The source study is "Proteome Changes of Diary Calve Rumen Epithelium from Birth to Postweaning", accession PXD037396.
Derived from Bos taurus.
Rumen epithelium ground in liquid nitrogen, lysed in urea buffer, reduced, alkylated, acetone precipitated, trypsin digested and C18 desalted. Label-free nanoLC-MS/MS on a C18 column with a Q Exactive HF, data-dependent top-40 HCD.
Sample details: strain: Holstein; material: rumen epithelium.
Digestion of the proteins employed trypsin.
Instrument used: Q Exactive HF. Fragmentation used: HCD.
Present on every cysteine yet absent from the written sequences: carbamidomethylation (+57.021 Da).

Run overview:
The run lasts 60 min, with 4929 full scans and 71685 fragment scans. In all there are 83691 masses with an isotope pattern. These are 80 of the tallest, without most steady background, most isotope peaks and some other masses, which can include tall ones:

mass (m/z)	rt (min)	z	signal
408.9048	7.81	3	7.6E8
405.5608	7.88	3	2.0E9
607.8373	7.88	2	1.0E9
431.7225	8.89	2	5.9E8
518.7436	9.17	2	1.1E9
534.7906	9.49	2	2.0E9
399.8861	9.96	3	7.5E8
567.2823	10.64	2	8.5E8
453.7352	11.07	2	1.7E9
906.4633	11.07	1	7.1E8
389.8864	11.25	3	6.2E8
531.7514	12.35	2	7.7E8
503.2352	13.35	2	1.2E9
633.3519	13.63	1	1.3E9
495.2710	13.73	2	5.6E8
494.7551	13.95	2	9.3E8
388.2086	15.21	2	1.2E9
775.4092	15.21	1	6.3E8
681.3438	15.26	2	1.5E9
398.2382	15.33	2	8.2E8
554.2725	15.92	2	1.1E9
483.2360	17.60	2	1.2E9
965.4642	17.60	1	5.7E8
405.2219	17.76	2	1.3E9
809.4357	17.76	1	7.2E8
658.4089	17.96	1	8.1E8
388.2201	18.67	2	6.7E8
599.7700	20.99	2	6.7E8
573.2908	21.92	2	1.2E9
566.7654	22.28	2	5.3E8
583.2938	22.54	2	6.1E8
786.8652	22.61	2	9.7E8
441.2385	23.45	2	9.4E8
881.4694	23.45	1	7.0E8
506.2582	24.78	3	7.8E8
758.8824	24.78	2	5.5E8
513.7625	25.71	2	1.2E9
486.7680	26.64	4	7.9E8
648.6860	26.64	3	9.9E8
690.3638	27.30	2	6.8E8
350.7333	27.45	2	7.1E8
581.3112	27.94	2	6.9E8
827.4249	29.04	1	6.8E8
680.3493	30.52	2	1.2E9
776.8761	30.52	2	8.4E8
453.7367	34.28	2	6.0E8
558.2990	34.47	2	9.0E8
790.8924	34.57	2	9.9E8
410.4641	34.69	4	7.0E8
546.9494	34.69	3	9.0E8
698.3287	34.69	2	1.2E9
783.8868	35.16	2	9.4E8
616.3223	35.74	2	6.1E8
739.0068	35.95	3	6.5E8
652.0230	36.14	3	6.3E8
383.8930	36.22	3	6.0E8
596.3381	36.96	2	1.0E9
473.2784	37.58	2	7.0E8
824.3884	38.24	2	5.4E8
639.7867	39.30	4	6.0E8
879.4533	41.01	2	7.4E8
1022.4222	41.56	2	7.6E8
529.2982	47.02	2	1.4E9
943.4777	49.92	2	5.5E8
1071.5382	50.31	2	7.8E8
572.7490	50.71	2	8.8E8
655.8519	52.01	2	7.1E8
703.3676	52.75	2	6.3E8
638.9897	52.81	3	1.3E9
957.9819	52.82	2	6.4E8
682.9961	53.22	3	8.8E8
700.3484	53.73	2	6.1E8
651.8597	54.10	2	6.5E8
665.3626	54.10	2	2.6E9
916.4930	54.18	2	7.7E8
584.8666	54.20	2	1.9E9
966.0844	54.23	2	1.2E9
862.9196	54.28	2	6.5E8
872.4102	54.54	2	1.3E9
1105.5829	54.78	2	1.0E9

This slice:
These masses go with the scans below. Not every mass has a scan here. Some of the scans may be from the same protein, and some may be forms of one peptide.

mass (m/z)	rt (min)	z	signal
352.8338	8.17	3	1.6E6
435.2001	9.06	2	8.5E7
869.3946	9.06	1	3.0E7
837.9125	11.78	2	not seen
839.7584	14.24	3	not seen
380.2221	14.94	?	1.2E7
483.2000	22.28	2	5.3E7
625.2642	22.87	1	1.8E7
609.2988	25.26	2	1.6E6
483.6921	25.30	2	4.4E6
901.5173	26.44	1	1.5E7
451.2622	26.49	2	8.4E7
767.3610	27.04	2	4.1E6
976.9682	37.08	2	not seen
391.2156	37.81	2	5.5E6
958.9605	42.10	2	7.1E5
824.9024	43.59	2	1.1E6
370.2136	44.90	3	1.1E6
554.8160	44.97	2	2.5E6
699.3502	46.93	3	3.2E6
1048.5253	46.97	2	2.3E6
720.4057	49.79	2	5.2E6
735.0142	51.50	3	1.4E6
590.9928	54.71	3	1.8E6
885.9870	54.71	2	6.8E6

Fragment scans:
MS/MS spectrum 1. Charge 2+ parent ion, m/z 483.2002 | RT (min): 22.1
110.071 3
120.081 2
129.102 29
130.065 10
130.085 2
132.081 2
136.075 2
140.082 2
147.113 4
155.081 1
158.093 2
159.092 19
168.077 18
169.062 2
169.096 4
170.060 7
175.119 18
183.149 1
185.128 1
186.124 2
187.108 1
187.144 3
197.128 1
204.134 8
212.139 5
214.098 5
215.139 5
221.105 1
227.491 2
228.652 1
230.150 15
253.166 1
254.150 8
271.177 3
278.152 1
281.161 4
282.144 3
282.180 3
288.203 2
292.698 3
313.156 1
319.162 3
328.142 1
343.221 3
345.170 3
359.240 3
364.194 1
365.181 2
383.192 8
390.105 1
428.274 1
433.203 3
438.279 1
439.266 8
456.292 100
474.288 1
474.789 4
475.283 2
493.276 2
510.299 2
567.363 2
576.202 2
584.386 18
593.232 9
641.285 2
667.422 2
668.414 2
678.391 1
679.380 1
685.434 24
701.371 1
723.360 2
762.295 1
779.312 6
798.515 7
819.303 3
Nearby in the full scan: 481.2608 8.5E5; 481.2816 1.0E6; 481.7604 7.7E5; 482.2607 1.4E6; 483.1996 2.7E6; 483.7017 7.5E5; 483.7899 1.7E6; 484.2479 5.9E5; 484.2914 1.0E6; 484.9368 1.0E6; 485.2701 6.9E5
Fragment assignments: y1 (147.113) | y2 (204.134) | y3 (319.162) | y4 (433.203) | y5 (593.232) | y6 (779.312) | y1-H2O (129.102) | y1-NH3 (130.085) | y2-H2O (186.124) | y2-NH3 (187.108) | y5-NH3 (576.202) | y6-NH3 (762.295) | a2 (345.170) | imm(W) (159.092)
Peptide: WWCNDGK, probability 0.90
Source protein: Lysozyme C, milk isozyme (Q6B411) (or a close relative)

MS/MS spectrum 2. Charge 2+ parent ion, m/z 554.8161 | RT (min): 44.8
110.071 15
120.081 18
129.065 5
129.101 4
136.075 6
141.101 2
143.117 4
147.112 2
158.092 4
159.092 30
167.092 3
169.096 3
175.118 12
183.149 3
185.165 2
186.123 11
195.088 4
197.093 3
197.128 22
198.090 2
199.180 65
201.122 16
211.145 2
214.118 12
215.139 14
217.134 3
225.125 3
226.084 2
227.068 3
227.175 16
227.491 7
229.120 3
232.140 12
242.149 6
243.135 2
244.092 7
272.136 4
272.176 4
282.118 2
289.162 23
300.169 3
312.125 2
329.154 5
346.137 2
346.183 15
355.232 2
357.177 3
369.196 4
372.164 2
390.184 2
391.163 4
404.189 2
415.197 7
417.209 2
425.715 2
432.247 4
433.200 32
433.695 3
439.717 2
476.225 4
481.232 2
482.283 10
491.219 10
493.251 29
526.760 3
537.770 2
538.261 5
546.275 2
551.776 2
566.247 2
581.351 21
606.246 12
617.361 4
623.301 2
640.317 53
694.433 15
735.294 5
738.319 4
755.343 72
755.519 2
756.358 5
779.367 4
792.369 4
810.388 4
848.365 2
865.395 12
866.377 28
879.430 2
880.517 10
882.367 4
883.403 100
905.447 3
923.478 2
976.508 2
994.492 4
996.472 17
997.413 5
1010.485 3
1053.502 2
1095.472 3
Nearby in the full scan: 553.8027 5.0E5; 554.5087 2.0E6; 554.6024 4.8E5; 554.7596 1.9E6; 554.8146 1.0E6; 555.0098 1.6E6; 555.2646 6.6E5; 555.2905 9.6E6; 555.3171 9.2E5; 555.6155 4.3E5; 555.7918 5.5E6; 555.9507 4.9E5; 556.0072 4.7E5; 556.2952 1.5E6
Fragment assignments: y1 (175.118) | y2 (232.140) | y3 (369.196) | y4 (482.283) | y5 (581.351) | y6 (694.433) | y7 (880.517) | b2 (229.120) | b3 (415.197) | y1-NH3 (158.092) | y7-NH3²⁺ (432.247) | a2 (201.122) | imm(H) (110.071) | imm(W) (159.092)
Peptide: DIWLVIHGR, probability 0.99
Source protein: Cytochrome b5 type B (CYB5B, A0ABI0P008)
Looks chimeric with: LLQDFFNGR (2+), giving b2 (227.175) | y3 (346.183) | b3 (355.232) | y4 (493.251) | y5 (640.317) | y6 (755.343) | y7 (883.403)

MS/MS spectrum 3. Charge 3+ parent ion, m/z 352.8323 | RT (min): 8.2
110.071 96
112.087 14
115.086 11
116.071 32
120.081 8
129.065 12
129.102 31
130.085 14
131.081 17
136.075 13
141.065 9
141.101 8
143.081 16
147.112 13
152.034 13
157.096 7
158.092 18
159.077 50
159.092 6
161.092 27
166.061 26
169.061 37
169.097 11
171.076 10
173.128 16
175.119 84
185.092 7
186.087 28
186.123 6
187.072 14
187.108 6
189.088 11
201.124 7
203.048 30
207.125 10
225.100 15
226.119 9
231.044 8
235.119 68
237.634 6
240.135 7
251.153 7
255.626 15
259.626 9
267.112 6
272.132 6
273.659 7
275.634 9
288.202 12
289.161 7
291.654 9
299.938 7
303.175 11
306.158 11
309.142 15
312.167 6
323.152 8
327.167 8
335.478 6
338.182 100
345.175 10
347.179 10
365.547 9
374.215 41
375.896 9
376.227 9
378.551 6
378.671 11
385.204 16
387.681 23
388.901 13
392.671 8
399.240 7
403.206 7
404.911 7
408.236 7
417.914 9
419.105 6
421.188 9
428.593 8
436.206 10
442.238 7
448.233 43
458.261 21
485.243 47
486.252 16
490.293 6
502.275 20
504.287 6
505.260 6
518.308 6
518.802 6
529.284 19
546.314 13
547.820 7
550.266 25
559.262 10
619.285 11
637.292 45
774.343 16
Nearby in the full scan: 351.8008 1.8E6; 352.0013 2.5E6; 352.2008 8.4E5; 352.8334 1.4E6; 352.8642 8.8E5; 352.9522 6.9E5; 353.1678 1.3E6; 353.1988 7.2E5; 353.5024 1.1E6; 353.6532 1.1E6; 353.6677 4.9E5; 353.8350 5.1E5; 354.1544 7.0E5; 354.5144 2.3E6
Fragment assignments: y1 (175.119) | y2 (338.182) | y4 (550.266) | y4²⁺ (275.634) | y5 (637.292) | y6 (774.343) | y6²⁺ (387.681) | y7²⁺ (436.206) | b2 (186.087) | y5-H2O (619.285) | y6-H2O²⁺ (378.671) | b2-NH3 (169.061) | a2 (158.092) | imm(H) (110.071) | imm(R-NH3) (112.087) | imm(Y) (136.075)
Peptide: GQPHSPDYR, probability 0.99
Source protein: inorganic diphosphatase (PPA2, A0A3Q1LXA8)

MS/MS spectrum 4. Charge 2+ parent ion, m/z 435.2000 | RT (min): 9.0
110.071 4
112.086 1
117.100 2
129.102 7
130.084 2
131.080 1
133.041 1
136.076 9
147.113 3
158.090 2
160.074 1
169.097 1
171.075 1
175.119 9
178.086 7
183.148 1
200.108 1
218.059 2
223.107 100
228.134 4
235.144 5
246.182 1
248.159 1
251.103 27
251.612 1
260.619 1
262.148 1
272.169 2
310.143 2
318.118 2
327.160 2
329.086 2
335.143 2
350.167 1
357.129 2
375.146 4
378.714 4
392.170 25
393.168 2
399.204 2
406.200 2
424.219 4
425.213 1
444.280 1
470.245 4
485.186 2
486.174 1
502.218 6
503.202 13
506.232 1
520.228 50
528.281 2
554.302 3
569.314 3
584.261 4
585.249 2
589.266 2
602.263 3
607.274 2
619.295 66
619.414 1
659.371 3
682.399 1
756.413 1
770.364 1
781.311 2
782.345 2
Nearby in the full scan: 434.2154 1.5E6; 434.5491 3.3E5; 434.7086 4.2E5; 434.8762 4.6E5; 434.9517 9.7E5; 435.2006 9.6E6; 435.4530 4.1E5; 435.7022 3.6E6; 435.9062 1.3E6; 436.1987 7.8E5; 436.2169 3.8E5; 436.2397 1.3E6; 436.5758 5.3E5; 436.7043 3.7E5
Fragment assignments: y1 (175.119) | y2 (335.143) | y3 (392.170) | y4 (520.228) | y4²⁺ (260.619) | y5 (619.295) | b2 (251.103) | b3 (350.167) | y1-NH3 (158.090) | y2-NH3 (318.118) | y3-NH3 (375.146) | y4-H2O (502.218) | y4-NH3 (503.202) | y5-NH3 (602.263) | a2 (223.107) | internal-GC (218.059) | internal-VQ (228.134) | imm(R-NH3) (112.086) | imm(C(cam)) (133.041) | imm(Y) (136.076)
Peptide: SYVQGCR, probability 0.90
Source protein: Lysozyme C, milk isozyme (Q6B411)

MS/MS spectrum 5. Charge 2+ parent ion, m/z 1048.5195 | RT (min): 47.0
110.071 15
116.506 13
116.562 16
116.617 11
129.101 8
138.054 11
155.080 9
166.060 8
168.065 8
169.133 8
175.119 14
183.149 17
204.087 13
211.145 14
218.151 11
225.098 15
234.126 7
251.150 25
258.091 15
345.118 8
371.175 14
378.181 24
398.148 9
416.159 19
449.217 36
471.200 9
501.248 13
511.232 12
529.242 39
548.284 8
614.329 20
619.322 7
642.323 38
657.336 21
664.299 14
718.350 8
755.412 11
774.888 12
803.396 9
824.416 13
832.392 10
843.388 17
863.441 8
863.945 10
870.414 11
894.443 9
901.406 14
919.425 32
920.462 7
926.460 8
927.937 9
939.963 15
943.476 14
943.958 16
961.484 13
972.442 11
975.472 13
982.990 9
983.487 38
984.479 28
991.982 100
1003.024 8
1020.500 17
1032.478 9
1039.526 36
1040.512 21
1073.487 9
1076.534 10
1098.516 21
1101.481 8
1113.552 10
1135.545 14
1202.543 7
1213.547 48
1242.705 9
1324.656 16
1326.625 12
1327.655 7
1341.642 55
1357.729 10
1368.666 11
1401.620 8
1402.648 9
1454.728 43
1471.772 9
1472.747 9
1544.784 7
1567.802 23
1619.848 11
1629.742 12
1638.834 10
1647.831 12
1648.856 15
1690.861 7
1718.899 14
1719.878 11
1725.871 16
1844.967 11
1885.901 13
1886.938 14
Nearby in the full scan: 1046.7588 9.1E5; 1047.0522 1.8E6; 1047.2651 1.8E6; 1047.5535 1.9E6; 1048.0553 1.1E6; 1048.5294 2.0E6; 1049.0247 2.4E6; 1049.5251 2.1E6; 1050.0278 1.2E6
Fragment assignments: y2 (218.151) | y3 (378.181) | y4 (449.217) | y5 (548.284) | y6 (619.322) | y10 (1076.534) | y11 (1213.547) | y12 (1341.642) | y13 (1454.728) | y14 (1567.802) | y15 (1638.834) | y16 (1725.871) | y16²⁺ (863.441) | y17 (1885.901) | y17²⁺ (943.476) | y18²⁺ (991.982) | b2 (211.145) | b3 (371.175) | b5 (529.242) | b6 (642.323) | b7 (755.412) | b9 (1020.500) | b10 (1135.545) | b14²⁺ (774.888) | b15 (1647.831) | b15²⁺ (824.416) | b16 (1718.899) | b17²⁺ (939.963) | b18²⁺ (975.472) | y1-H2O (129.101) | y18-H2O²⁺ (982.990) | y18-NH3²⁺ (983.487) | b5-H2O (511.232) | a2 (183.149) | a5 (501.248) | a6 (614.329) | a15 (1619.848) | precursor-H2O²⁺ (1039.526) | internal-PC (258.091) | internal-PCSA (416.159) | y16²⁺ isotope (863.945)
Peptide: IPCSALLKDDITQAVACAK with a sodium ion in place of a proton (+21.982 Da) (unlocalised), probability 0.90
Source protein: Lysozyme C, milk isozyme (Q6B411)

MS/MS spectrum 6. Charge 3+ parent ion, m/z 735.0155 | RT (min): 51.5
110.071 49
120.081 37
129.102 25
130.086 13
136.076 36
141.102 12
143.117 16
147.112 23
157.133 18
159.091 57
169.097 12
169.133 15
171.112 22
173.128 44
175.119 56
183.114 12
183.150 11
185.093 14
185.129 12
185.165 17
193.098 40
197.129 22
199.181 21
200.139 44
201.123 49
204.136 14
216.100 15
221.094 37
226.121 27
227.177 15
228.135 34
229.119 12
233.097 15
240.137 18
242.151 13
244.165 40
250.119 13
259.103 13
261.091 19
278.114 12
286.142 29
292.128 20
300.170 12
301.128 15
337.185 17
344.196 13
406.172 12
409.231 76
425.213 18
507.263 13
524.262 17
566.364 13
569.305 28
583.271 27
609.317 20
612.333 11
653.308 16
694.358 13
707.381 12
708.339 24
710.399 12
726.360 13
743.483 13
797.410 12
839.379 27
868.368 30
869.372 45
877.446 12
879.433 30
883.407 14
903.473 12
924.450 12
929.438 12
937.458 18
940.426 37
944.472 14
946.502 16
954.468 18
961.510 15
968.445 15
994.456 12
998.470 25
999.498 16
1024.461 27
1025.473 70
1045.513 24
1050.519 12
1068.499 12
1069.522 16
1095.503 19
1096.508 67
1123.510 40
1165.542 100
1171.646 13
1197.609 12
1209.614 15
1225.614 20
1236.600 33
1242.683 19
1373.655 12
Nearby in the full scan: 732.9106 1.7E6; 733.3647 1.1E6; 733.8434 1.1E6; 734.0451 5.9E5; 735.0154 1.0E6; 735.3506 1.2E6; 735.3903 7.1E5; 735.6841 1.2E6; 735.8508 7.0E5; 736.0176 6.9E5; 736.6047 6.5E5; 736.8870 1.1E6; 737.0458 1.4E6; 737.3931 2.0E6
Fragment assignments: y1 (175.119) | y3 (409.231) | y4 (524.262) | y5 (653.308) | y6 (839.379) | y7 (940.426) | y8 (1068.499) | y9 (1165.542) | y9²⁺ (583.271) | b2 (221.094) | a2 (193.098) | internal-GAL (242.151) | internal-YGA (292.128) | internal-NYGA (406.172) | imm(H) (110.071) | imm(Y) (136.076) | imm(W) (159.091)
Peptide: GYIWNYGALPQTWEDPHR, probability 0.99
Source protein: inorganic diphosphatase (PPA2, A0A3Q1LXA8)

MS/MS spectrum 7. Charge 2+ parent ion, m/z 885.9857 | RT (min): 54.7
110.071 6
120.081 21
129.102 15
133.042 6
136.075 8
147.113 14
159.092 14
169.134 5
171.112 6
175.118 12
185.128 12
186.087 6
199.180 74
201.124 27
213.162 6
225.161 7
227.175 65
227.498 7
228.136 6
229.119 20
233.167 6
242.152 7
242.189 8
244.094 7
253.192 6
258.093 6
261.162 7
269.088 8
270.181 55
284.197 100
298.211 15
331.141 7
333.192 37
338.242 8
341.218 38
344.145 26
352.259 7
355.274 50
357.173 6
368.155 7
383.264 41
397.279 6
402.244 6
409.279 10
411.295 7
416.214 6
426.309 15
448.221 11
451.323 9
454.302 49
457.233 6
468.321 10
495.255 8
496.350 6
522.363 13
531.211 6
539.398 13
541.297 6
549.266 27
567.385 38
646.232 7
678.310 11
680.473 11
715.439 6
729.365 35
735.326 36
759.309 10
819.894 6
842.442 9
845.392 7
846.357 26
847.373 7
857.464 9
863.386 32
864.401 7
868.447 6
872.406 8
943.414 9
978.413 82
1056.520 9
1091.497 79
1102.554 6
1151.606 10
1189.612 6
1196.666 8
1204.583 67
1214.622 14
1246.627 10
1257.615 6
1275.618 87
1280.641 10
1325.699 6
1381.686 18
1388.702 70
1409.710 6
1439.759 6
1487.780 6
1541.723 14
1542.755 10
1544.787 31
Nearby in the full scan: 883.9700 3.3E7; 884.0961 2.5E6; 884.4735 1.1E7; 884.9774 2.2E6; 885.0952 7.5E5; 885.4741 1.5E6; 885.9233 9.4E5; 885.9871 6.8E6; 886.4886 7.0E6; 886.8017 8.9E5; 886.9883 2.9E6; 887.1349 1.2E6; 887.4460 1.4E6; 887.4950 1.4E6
Fragment assignments: y1 (147.113) | y2 (333.192) | y3 (448.221) | y4 (549.266) | y5 (678.310) | y6 (735.326) | y7 (863.386) | y8 (978.413) | y9 (1091.497) | y10 (1204.583) | y11 (1275.618) | y12 (1388.702) | y13 (1487.780) | y14 (1544.787) | b2 (227.175) | b3 (284.197) | b4 (383.264) | b5 (496.350) | b6 (567.385) | b7 (680.473) | y1-H2O (129.102) | y7-NH3 (846.357) | y11-H2O (1257.615) | a2 (199.180) | internal-LG (171.112) | internal-LA (185.128) | internal-QG (186.087) | internal-ID-CO (201.124) | internal-VL (213.162) | internal-ID (229.119) | internal-DQ (244.094) | internal-LGV (270.181) | internal-LAL (298.211) | internal-GVLA (341.218) | internal-IDQ (357.173) | internal-VLAL (397.279) | internal-LALI (411.295) | imm(W) (159.092)
Peptide: ILGVLALIDQGETDWK, probability 0.99
Source protein: inorganic diphosphatase (PPA2, A0A3Q1LXA8)

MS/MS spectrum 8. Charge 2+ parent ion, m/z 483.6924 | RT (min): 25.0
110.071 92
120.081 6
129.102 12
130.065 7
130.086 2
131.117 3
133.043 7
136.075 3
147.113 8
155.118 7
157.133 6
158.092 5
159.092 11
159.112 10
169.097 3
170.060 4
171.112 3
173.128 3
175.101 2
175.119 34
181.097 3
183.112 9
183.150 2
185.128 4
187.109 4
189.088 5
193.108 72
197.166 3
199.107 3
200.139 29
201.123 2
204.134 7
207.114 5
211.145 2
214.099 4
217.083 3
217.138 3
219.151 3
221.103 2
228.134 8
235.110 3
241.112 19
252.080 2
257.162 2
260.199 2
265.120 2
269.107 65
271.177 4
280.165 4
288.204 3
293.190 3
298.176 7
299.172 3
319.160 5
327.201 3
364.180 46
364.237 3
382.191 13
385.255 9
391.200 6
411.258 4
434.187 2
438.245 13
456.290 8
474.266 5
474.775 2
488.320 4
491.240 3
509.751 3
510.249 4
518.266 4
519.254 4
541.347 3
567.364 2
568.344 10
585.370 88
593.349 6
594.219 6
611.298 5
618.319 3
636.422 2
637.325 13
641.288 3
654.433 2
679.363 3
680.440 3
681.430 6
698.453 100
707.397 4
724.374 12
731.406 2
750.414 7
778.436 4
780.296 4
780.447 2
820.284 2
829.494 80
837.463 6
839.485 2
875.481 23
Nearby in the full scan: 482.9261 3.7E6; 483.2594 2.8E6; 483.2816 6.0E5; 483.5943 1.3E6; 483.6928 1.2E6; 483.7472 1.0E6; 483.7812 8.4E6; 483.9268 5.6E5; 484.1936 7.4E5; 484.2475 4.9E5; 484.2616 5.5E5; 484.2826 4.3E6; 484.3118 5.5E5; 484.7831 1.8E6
Compared with scan 1, the neutral mass is about 0.98 Da heavier. Shared peaks include scan 1's y1, y2 and y3. Moved by the same mass: that scan's y4 to 434.187, y5 to 594.219, y6 to 780.296.
Fragment assignments: y1 (147.113) | y2 (204.134) | y3 (319.160) | y4 (434.187) | y5 (594.219) | y6 (780.296) | b6 (820.284) | y1-H2O (129.102) | y1-NH3 (130.086) | y2-NH3 (187.109) | imm(C(cam)) (133.043) | imm(W) (159.092)
Peptide: WWCN(+0.98)DGK, probability 0.90
Source protein: Lysozyme C, milk isozyme (Q6B411) (or a close relative)

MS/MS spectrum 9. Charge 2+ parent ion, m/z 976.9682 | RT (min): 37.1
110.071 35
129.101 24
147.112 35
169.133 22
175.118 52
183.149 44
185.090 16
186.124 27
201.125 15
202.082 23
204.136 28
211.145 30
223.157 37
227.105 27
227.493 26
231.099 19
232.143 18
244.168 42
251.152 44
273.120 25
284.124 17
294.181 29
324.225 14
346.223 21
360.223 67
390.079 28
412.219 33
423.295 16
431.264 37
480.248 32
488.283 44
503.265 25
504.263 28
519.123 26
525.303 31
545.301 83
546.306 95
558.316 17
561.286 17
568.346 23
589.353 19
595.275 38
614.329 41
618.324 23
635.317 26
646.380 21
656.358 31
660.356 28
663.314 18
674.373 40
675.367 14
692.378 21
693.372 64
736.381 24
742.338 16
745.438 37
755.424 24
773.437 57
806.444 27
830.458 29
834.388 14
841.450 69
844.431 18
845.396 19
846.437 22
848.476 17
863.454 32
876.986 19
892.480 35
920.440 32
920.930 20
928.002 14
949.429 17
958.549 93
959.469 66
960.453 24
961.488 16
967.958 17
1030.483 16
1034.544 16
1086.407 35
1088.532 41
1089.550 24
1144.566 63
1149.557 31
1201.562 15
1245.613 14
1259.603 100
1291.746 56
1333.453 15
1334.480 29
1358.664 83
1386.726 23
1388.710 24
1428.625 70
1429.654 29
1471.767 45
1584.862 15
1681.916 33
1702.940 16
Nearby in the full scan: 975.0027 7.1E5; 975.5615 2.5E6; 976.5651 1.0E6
Fragment assignments: y1 (147.112) | y2 (294.181) | y4 (480.248) | y5 (595.275) | y6 (742.338) | y8 (960.453) | y12 (1428.625) | y16²⁺ (920.440) | b2 (211.145) | b5 (525.303) | b12 (1358.664) | y1-H2O (129.101) | a2 (183.149) | precursor-H2O²⁺ (967.958)
Peptide: IPEGKPENQFAFN(+0.98)GEFK, probability 0.98
Source protein: inorganic diphosphatase (PPA2, A0A3Q1LXA8)

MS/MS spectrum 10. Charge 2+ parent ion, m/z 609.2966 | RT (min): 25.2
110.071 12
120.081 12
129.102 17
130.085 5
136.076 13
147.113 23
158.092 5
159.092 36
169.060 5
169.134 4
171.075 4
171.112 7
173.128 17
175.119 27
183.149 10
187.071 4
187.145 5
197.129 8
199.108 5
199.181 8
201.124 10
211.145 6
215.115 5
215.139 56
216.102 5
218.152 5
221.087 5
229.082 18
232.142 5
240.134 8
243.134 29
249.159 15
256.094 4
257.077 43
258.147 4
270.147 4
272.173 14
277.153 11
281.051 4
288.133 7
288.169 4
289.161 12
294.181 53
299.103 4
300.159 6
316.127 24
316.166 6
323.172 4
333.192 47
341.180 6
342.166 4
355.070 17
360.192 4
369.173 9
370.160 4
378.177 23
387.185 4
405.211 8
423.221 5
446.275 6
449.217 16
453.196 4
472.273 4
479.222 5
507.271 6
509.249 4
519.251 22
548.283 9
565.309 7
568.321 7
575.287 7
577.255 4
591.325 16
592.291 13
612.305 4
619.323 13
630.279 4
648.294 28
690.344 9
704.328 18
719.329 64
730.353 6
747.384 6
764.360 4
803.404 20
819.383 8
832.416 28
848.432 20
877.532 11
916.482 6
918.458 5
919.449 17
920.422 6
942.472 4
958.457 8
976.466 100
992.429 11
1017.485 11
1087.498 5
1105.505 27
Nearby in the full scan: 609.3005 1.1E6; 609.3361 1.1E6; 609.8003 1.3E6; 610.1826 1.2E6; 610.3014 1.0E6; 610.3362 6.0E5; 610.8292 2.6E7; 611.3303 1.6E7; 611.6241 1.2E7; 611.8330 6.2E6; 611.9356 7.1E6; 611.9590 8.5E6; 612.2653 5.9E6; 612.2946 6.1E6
Compared with scan 5, the neutral mass is about 878.45 Da lighter. Shared peaks include that scan's y2, y3, y4, y5 and y6.
Fragment assignments: y1 (147.113) | y2 (218.152) | y3 (378.177) | y4 (449.217) | y5 (548.283) | y6 (619.323) | y7 (747.384) | y8 (848.432) | b2 (257.077) | b3 (370.160) | y1-H2O (129.102) | y1-NH3 (130.085) | y2-NH3 (201.124) | y7-NH3 (730.353) | b4-H2O (453.196) | a2 (229.082) | a3 (342.166)
Peptide: (+26.02)-DDITQAVACAK, probability 0.80
Source protein: Lysozyme C, milk isozyme (Q6B411) (or a close relative), if the peptide is right

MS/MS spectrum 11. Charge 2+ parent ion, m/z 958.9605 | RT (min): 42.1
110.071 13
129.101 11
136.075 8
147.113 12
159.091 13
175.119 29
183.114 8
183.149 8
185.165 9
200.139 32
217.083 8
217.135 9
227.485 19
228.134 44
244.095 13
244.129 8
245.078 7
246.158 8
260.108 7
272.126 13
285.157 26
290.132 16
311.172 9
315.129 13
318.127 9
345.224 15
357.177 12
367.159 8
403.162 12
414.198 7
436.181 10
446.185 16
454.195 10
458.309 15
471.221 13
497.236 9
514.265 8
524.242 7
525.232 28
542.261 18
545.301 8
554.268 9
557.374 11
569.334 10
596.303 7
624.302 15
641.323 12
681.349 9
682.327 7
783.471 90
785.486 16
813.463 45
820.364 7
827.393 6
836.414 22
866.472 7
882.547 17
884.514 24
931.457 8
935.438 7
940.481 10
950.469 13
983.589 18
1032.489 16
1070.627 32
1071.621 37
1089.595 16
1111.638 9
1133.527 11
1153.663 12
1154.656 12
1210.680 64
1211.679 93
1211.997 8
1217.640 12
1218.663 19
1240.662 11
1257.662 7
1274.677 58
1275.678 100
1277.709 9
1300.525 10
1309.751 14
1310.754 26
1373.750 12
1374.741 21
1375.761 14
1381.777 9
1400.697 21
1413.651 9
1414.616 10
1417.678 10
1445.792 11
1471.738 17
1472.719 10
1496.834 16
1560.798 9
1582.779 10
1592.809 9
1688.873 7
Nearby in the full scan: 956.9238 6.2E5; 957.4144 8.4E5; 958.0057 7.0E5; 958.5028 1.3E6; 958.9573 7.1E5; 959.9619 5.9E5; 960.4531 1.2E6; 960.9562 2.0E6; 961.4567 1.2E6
Fragment assignments: y1 (147.113) | y5 (569.334) | y7 (813.463) | y10 (1111.638) | y11 (1240.662) | y12 (1400.697) | y13 (1471.738) | b2 (318.127) | b3 (446.185) | y1-H2O (129.101) | y14-NH3 (1582.779) | b14-H2O²⁺ (820.364) | a2 (290.132) | imm(H) (110.071) | imm(W) (159.091)
Peptide: WMQACENLAPFHTALK, probability 0.90
Source protein: Aminoacyl tRNA synthase complex-interacting multifunctional protein 2 (AIMP2, Q0II26)

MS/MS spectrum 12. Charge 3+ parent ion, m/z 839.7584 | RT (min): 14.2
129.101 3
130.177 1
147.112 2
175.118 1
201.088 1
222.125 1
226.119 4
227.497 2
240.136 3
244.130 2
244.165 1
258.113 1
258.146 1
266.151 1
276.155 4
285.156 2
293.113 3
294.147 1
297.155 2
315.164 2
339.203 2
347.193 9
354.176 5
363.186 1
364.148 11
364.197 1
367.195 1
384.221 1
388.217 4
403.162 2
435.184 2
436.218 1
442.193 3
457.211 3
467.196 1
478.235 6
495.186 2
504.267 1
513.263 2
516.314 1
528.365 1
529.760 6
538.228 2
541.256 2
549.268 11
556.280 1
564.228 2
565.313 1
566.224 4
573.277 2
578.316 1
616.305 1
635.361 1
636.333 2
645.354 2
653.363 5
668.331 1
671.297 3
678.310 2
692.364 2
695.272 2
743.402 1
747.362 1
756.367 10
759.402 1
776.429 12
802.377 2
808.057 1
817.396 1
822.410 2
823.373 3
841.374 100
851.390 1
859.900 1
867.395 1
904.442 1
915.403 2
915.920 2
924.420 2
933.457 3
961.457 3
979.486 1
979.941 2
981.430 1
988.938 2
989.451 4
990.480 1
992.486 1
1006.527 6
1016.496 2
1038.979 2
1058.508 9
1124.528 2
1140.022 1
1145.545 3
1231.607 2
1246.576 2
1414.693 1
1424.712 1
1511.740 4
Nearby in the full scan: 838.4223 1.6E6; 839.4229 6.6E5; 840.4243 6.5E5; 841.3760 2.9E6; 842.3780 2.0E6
Fragment assignments: y1 (147.112) | y4 (388.217) | y5 (516.314) | y6 (645.354) | y8 (817.396) | y9 (904.442) | y10 (961.457) | y11 (1058.508) | y11²⁺ (529.760) | y12 (1145.545) | y12²⁺ (573.277) | y13 (1246.576) | y15 (1414.693) | y16 (1511.740) | y16²⁺ (756.367) | b2 (244.130) | b3 (315.164) | b6 (653.363) | b9 (1006.527) | b12²⁺ (636.333) | y1-H2O (129.101) | y16-H2O²⁺ (747.362) | b2-H2O (226.119) | b3-H2O (297.155) | b6-H2O (635.361) | b7-NH3²⁺ (367.195) | b20-H2O²⁺ (992.486) | internal-PPA (266.151) | internal-PLQ (339.203) | internal-QPQ (354.176)
Peptide: DKAPLQPQQPPATSPGSGDEKPSGK, probability 0.99
Source protein: 26S proteasome non-ATPase regulatory subunit 2 (PSMD2, P56701)

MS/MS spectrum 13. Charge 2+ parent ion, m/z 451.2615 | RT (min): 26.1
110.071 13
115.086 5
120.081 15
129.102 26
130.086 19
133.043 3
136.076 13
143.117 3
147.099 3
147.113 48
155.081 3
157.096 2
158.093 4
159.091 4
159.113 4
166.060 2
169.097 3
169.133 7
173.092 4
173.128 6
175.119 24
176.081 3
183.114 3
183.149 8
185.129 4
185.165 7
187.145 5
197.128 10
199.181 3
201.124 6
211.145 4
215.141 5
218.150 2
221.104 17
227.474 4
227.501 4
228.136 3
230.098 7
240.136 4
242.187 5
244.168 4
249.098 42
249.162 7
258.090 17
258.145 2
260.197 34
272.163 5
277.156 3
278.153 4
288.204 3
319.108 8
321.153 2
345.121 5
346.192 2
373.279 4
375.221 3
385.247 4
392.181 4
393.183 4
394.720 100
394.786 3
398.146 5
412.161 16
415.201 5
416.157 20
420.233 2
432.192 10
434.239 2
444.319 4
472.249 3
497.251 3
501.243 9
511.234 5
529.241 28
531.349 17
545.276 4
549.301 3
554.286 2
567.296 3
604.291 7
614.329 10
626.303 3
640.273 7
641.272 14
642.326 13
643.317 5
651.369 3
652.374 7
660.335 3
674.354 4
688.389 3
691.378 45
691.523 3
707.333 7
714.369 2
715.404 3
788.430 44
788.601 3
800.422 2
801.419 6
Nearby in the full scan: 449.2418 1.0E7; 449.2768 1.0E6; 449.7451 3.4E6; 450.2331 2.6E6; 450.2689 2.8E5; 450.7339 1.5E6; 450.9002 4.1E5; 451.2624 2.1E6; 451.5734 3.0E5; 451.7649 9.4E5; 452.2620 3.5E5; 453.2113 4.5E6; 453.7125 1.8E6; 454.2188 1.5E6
Relative to scan 5, the neutral mass is about 1194.52 Da lighter. Recurring here: that scan's b2, b5 and b6. Shifted by that mass, divided by the ion's charge: that scan's y14 to 373.279 (y3 here), y15 to 444.319 (y4 here), y16 to 531.349 (y5 here), y17 to 691.378 (y6 here), y18²⁺ to 394.720 (y7²⁺ here).
Fragment assignments: y1 (147.113) | y2 (260.197) | y3 (373.279) | y4 (444.319) | y5 (531.349) | y6 (691.378) | y6²⁺ (346.192) | y7 (788.430) | y7²⁺ (394.720) | b2 (211.145) | b5 (529.241) | b6 (642.326) | y1-H2O (129.102) | y1-NH3 (130.086) | y2-H2O (242.187) | y6-NH3 (674.354) | b5-H2O (511.234) | a2 (183.149) | a6 (614.329) | internal-AL (185.129) | internal-PC (258.090) | internal-CSA (319.108) | internal-PCS (345.121) | internal-SALL (385.247) | internal-PCSA (416.157) | internal-CSAL (432.192) | imm(C(cam)) (133.043)
Peptide: IPCSALLK, probability 0.99
Source protein: Lysozyme C, milk isozyme (Q6B411)

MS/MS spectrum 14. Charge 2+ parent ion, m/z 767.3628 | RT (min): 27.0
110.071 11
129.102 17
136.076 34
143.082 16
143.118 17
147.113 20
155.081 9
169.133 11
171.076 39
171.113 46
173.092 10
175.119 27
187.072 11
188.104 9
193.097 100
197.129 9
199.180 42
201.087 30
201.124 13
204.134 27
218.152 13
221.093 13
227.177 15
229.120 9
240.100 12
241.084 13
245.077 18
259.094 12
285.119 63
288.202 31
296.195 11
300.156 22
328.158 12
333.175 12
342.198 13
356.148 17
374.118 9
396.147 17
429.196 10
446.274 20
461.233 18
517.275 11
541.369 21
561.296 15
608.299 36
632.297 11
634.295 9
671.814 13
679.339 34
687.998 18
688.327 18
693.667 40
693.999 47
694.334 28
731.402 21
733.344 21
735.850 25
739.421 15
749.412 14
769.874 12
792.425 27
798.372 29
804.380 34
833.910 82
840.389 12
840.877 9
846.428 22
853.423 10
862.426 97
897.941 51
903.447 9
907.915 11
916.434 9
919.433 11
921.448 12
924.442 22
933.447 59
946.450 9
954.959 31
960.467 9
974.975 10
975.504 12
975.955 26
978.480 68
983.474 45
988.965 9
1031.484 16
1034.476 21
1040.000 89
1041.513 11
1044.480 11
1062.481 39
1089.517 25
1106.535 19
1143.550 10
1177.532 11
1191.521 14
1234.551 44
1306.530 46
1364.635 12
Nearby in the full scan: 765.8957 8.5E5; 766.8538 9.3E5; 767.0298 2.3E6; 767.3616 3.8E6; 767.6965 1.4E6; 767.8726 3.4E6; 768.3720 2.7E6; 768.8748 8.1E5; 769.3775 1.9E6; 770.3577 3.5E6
Fragment assignments: y1 (175.119) | y2 (288.202) | y4 (446.274) | y5 (561.296) | y7 (731.402) | y8 (846.428) | y11 (1177.532) | y12 (1234.551) | b2 (187.072) | b3 (300.156) | y9-NH3 (916.434) | y10-H2O (1044.480)
Peptide: ADLGDESDAVDTGIR, probability 0.90
Source protein: DNA fragmentation factor subunit alpha (DFFA, Q0VC37)

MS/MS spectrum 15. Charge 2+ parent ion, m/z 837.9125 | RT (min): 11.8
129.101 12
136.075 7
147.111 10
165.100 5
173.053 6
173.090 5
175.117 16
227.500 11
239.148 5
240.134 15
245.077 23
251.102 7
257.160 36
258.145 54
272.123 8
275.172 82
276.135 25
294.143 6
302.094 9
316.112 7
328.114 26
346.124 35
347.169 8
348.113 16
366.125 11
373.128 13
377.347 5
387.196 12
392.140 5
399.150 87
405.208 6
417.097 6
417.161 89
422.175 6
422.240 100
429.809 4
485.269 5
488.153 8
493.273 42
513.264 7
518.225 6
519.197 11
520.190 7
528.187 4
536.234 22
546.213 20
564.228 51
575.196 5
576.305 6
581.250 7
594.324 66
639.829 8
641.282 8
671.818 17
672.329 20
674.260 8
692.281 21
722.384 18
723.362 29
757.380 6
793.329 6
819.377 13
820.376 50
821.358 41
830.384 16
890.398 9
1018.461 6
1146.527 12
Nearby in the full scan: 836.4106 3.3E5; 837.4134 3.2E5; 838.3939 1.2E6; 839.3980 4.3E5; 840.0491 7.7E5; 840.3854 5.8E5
Fragment assignments: y1 (175.117) | y6 (819.377) | y7 (890.398) | y8 (1018.461) | y9 (1146.527)
Peptide: KTEAVQQACNQELR, probability 0.90
Source protein: DNA fragmentation factor subunit alpha (DFFA, Q0VC37)

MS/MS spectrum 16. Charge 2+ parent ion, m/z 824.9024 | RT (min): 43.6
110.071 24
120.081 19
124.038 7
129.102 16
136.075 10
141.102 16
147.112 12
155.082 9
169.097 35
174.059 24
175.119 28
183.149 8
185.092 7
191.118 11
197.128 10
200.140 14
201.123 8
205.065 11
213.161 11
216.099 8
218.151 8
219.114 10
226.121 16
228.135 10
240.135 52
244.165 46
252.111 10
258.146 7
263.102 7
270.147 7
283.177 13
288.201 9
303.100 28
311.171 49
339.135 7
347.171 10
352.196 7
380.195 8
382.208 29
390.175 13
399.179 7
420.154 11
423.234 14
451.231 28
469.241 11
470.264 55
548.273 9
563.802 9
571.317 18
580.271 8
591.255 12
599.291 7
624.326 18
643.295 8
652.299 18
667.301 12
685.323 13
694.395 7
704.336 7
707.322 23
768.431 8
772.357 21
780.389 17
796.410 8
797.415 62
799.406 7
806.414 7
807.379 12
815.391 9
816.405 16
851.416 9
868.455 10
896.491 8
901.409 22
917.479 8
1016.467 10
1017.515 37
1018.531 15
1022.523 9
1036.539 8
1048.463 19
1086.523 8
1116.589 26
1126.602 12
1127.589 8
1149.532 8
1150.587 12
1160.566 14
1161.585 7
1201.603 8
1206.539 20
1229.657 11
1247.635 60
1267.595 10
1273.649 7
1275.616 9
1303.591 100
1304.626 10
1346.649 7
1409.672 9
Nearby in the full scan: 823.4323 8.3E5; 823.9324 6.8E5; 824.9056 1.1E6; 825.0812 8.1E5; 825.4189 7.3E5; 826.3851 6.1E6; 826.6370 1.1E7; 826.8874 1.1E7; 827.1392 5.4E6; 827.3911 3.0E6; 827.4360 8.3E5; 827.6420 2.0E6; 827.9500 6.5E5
Fragment assignments: y1 (175.119) | y2 (288.201) | y5 (571.317) | y7 (797.415) | y8 (868.455) | y10 (1036.539) | y12 (1150.587) | y13 (1247.635) | y13²⁺ (624.326) | b1 (174.059) | b2 (303.100) | y7-NH3 (780.389) | y8-NH3 (851.416) | y10-H2O (1018.531) | internal-PAA (240.135) | internal-VPGG (311.171) | internal-PGGPA (380.195) | internal-PGGPAA (451.231)
Peptide: (+42.01)-MEVPGGPAAPEPGEIR, probability 0.99
Source protein: DNA fragmentation factor subunit alpha (DFFA, Q0VC37)
Looks chimeric with: FAQPGTFEFEYASR (2+), giving b2 (219.114) | b3 (347.171) | y6 (772.357) | y7 (901.409) | y10 (1206.539) | y11 (1303.591)

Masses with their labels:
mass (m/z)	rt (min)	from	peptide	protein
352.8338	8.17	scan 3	GQPHSPDYR	PPA2
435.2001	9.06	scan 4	SYVQGCR	Lysozyme C, milk isozyme (Q6B411)
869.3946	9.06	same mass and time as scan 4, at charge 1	SYVQGCR	Lysozyme C, milk isozyme (Q6B411)
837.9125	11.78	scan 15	KTEAVQQACNQELR	DFFA
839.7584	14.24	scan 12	DKAPLQPQQPPATSPGSGDEKPSGK	PSMD2
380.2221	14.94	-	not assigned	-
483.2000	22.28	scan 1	WWCNDGK	Lysozyme C, milk isozyme (Q6B411) (or a close relative)
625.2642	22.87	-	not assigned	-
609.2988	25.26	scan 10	(+26.02)-DDITQAVACAK (uncertain)	Lysozyme C, milk isozyme (Q6B411) (or a close relative), if the peptide is right
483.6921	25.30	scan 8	WWCN(+0.98)DGK	Lysozyme C, milk isozyme (Q6B411) (or a close relative)
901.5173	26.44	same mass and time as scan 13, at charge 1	IPCSALLK	Lysozyme C, milk isozyme (Q6B411)
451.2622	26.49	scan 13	IPCSALLK	Lysozyme C, milk isozyme (Q6B411)
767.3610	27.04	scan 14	ADLGDESDAVDTGIR	DFFA
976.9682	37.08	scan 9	IPEGKPENQFAFN(+0.98)GEFK	PPA2
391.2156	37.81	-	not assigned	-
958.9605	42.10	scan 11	WMQACENLAPFHTALK	AIMP2
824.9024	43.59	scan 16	(+42.01)-MEVPGGPAAPEPGEIR	DFFA
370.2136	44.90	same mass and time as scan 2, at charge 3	DIWLVIHGR	CYB5B
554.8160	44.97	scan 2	DIWLVIHGR	CYB5B
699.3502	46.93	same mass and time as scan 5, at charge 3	IPCSALLKDDITQAVACAK + a sodium ion in place of a proton (+21.982 Da) (site open)	Lysozyme C, milk isozyme (Q6B411)
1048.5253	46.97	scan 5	IPCSALLKDDITQAVACAK with a sodium ion in place of a proton (+21.982 Da) (unlocalised)	Lysozyme C, milk isozyme (Q6B411)
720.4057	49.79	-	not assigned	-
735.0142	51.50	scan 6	GYIWNYGALPQTWEDPHR	PPA2
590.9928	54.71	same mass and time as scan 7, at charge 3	ILGVLALIDQGETDWK	PPA2
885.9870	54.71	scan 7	ILGVLALIDQGETDWK	PPA2

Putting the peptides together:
- Scans 1, 4, 5, 8 and 13: 4 peptides of Lysozyme C, milk isozyme (Q6B411). These scans cover residues 81-87, 97-115 and 141-147 of its 148 residues. 1 of the peptides could also come from a close relative. Scan 10 may belong here too.
- Scans 3, 6, 7 and 9: 4 peptides of inorganic diphosphatase (PPA2, A0A3Q1LXA8). These scans cover residues 49-57, 145-162, 196-211 and 251-267 of its 342 residues.
- Scans 14, 15 and 16: 3 peptides of DNA fragmentation factor subunit alpha (DFFA, Q0VC37). These scans cover residues 1-16, 213-227 and 279-292 of its 329 residues.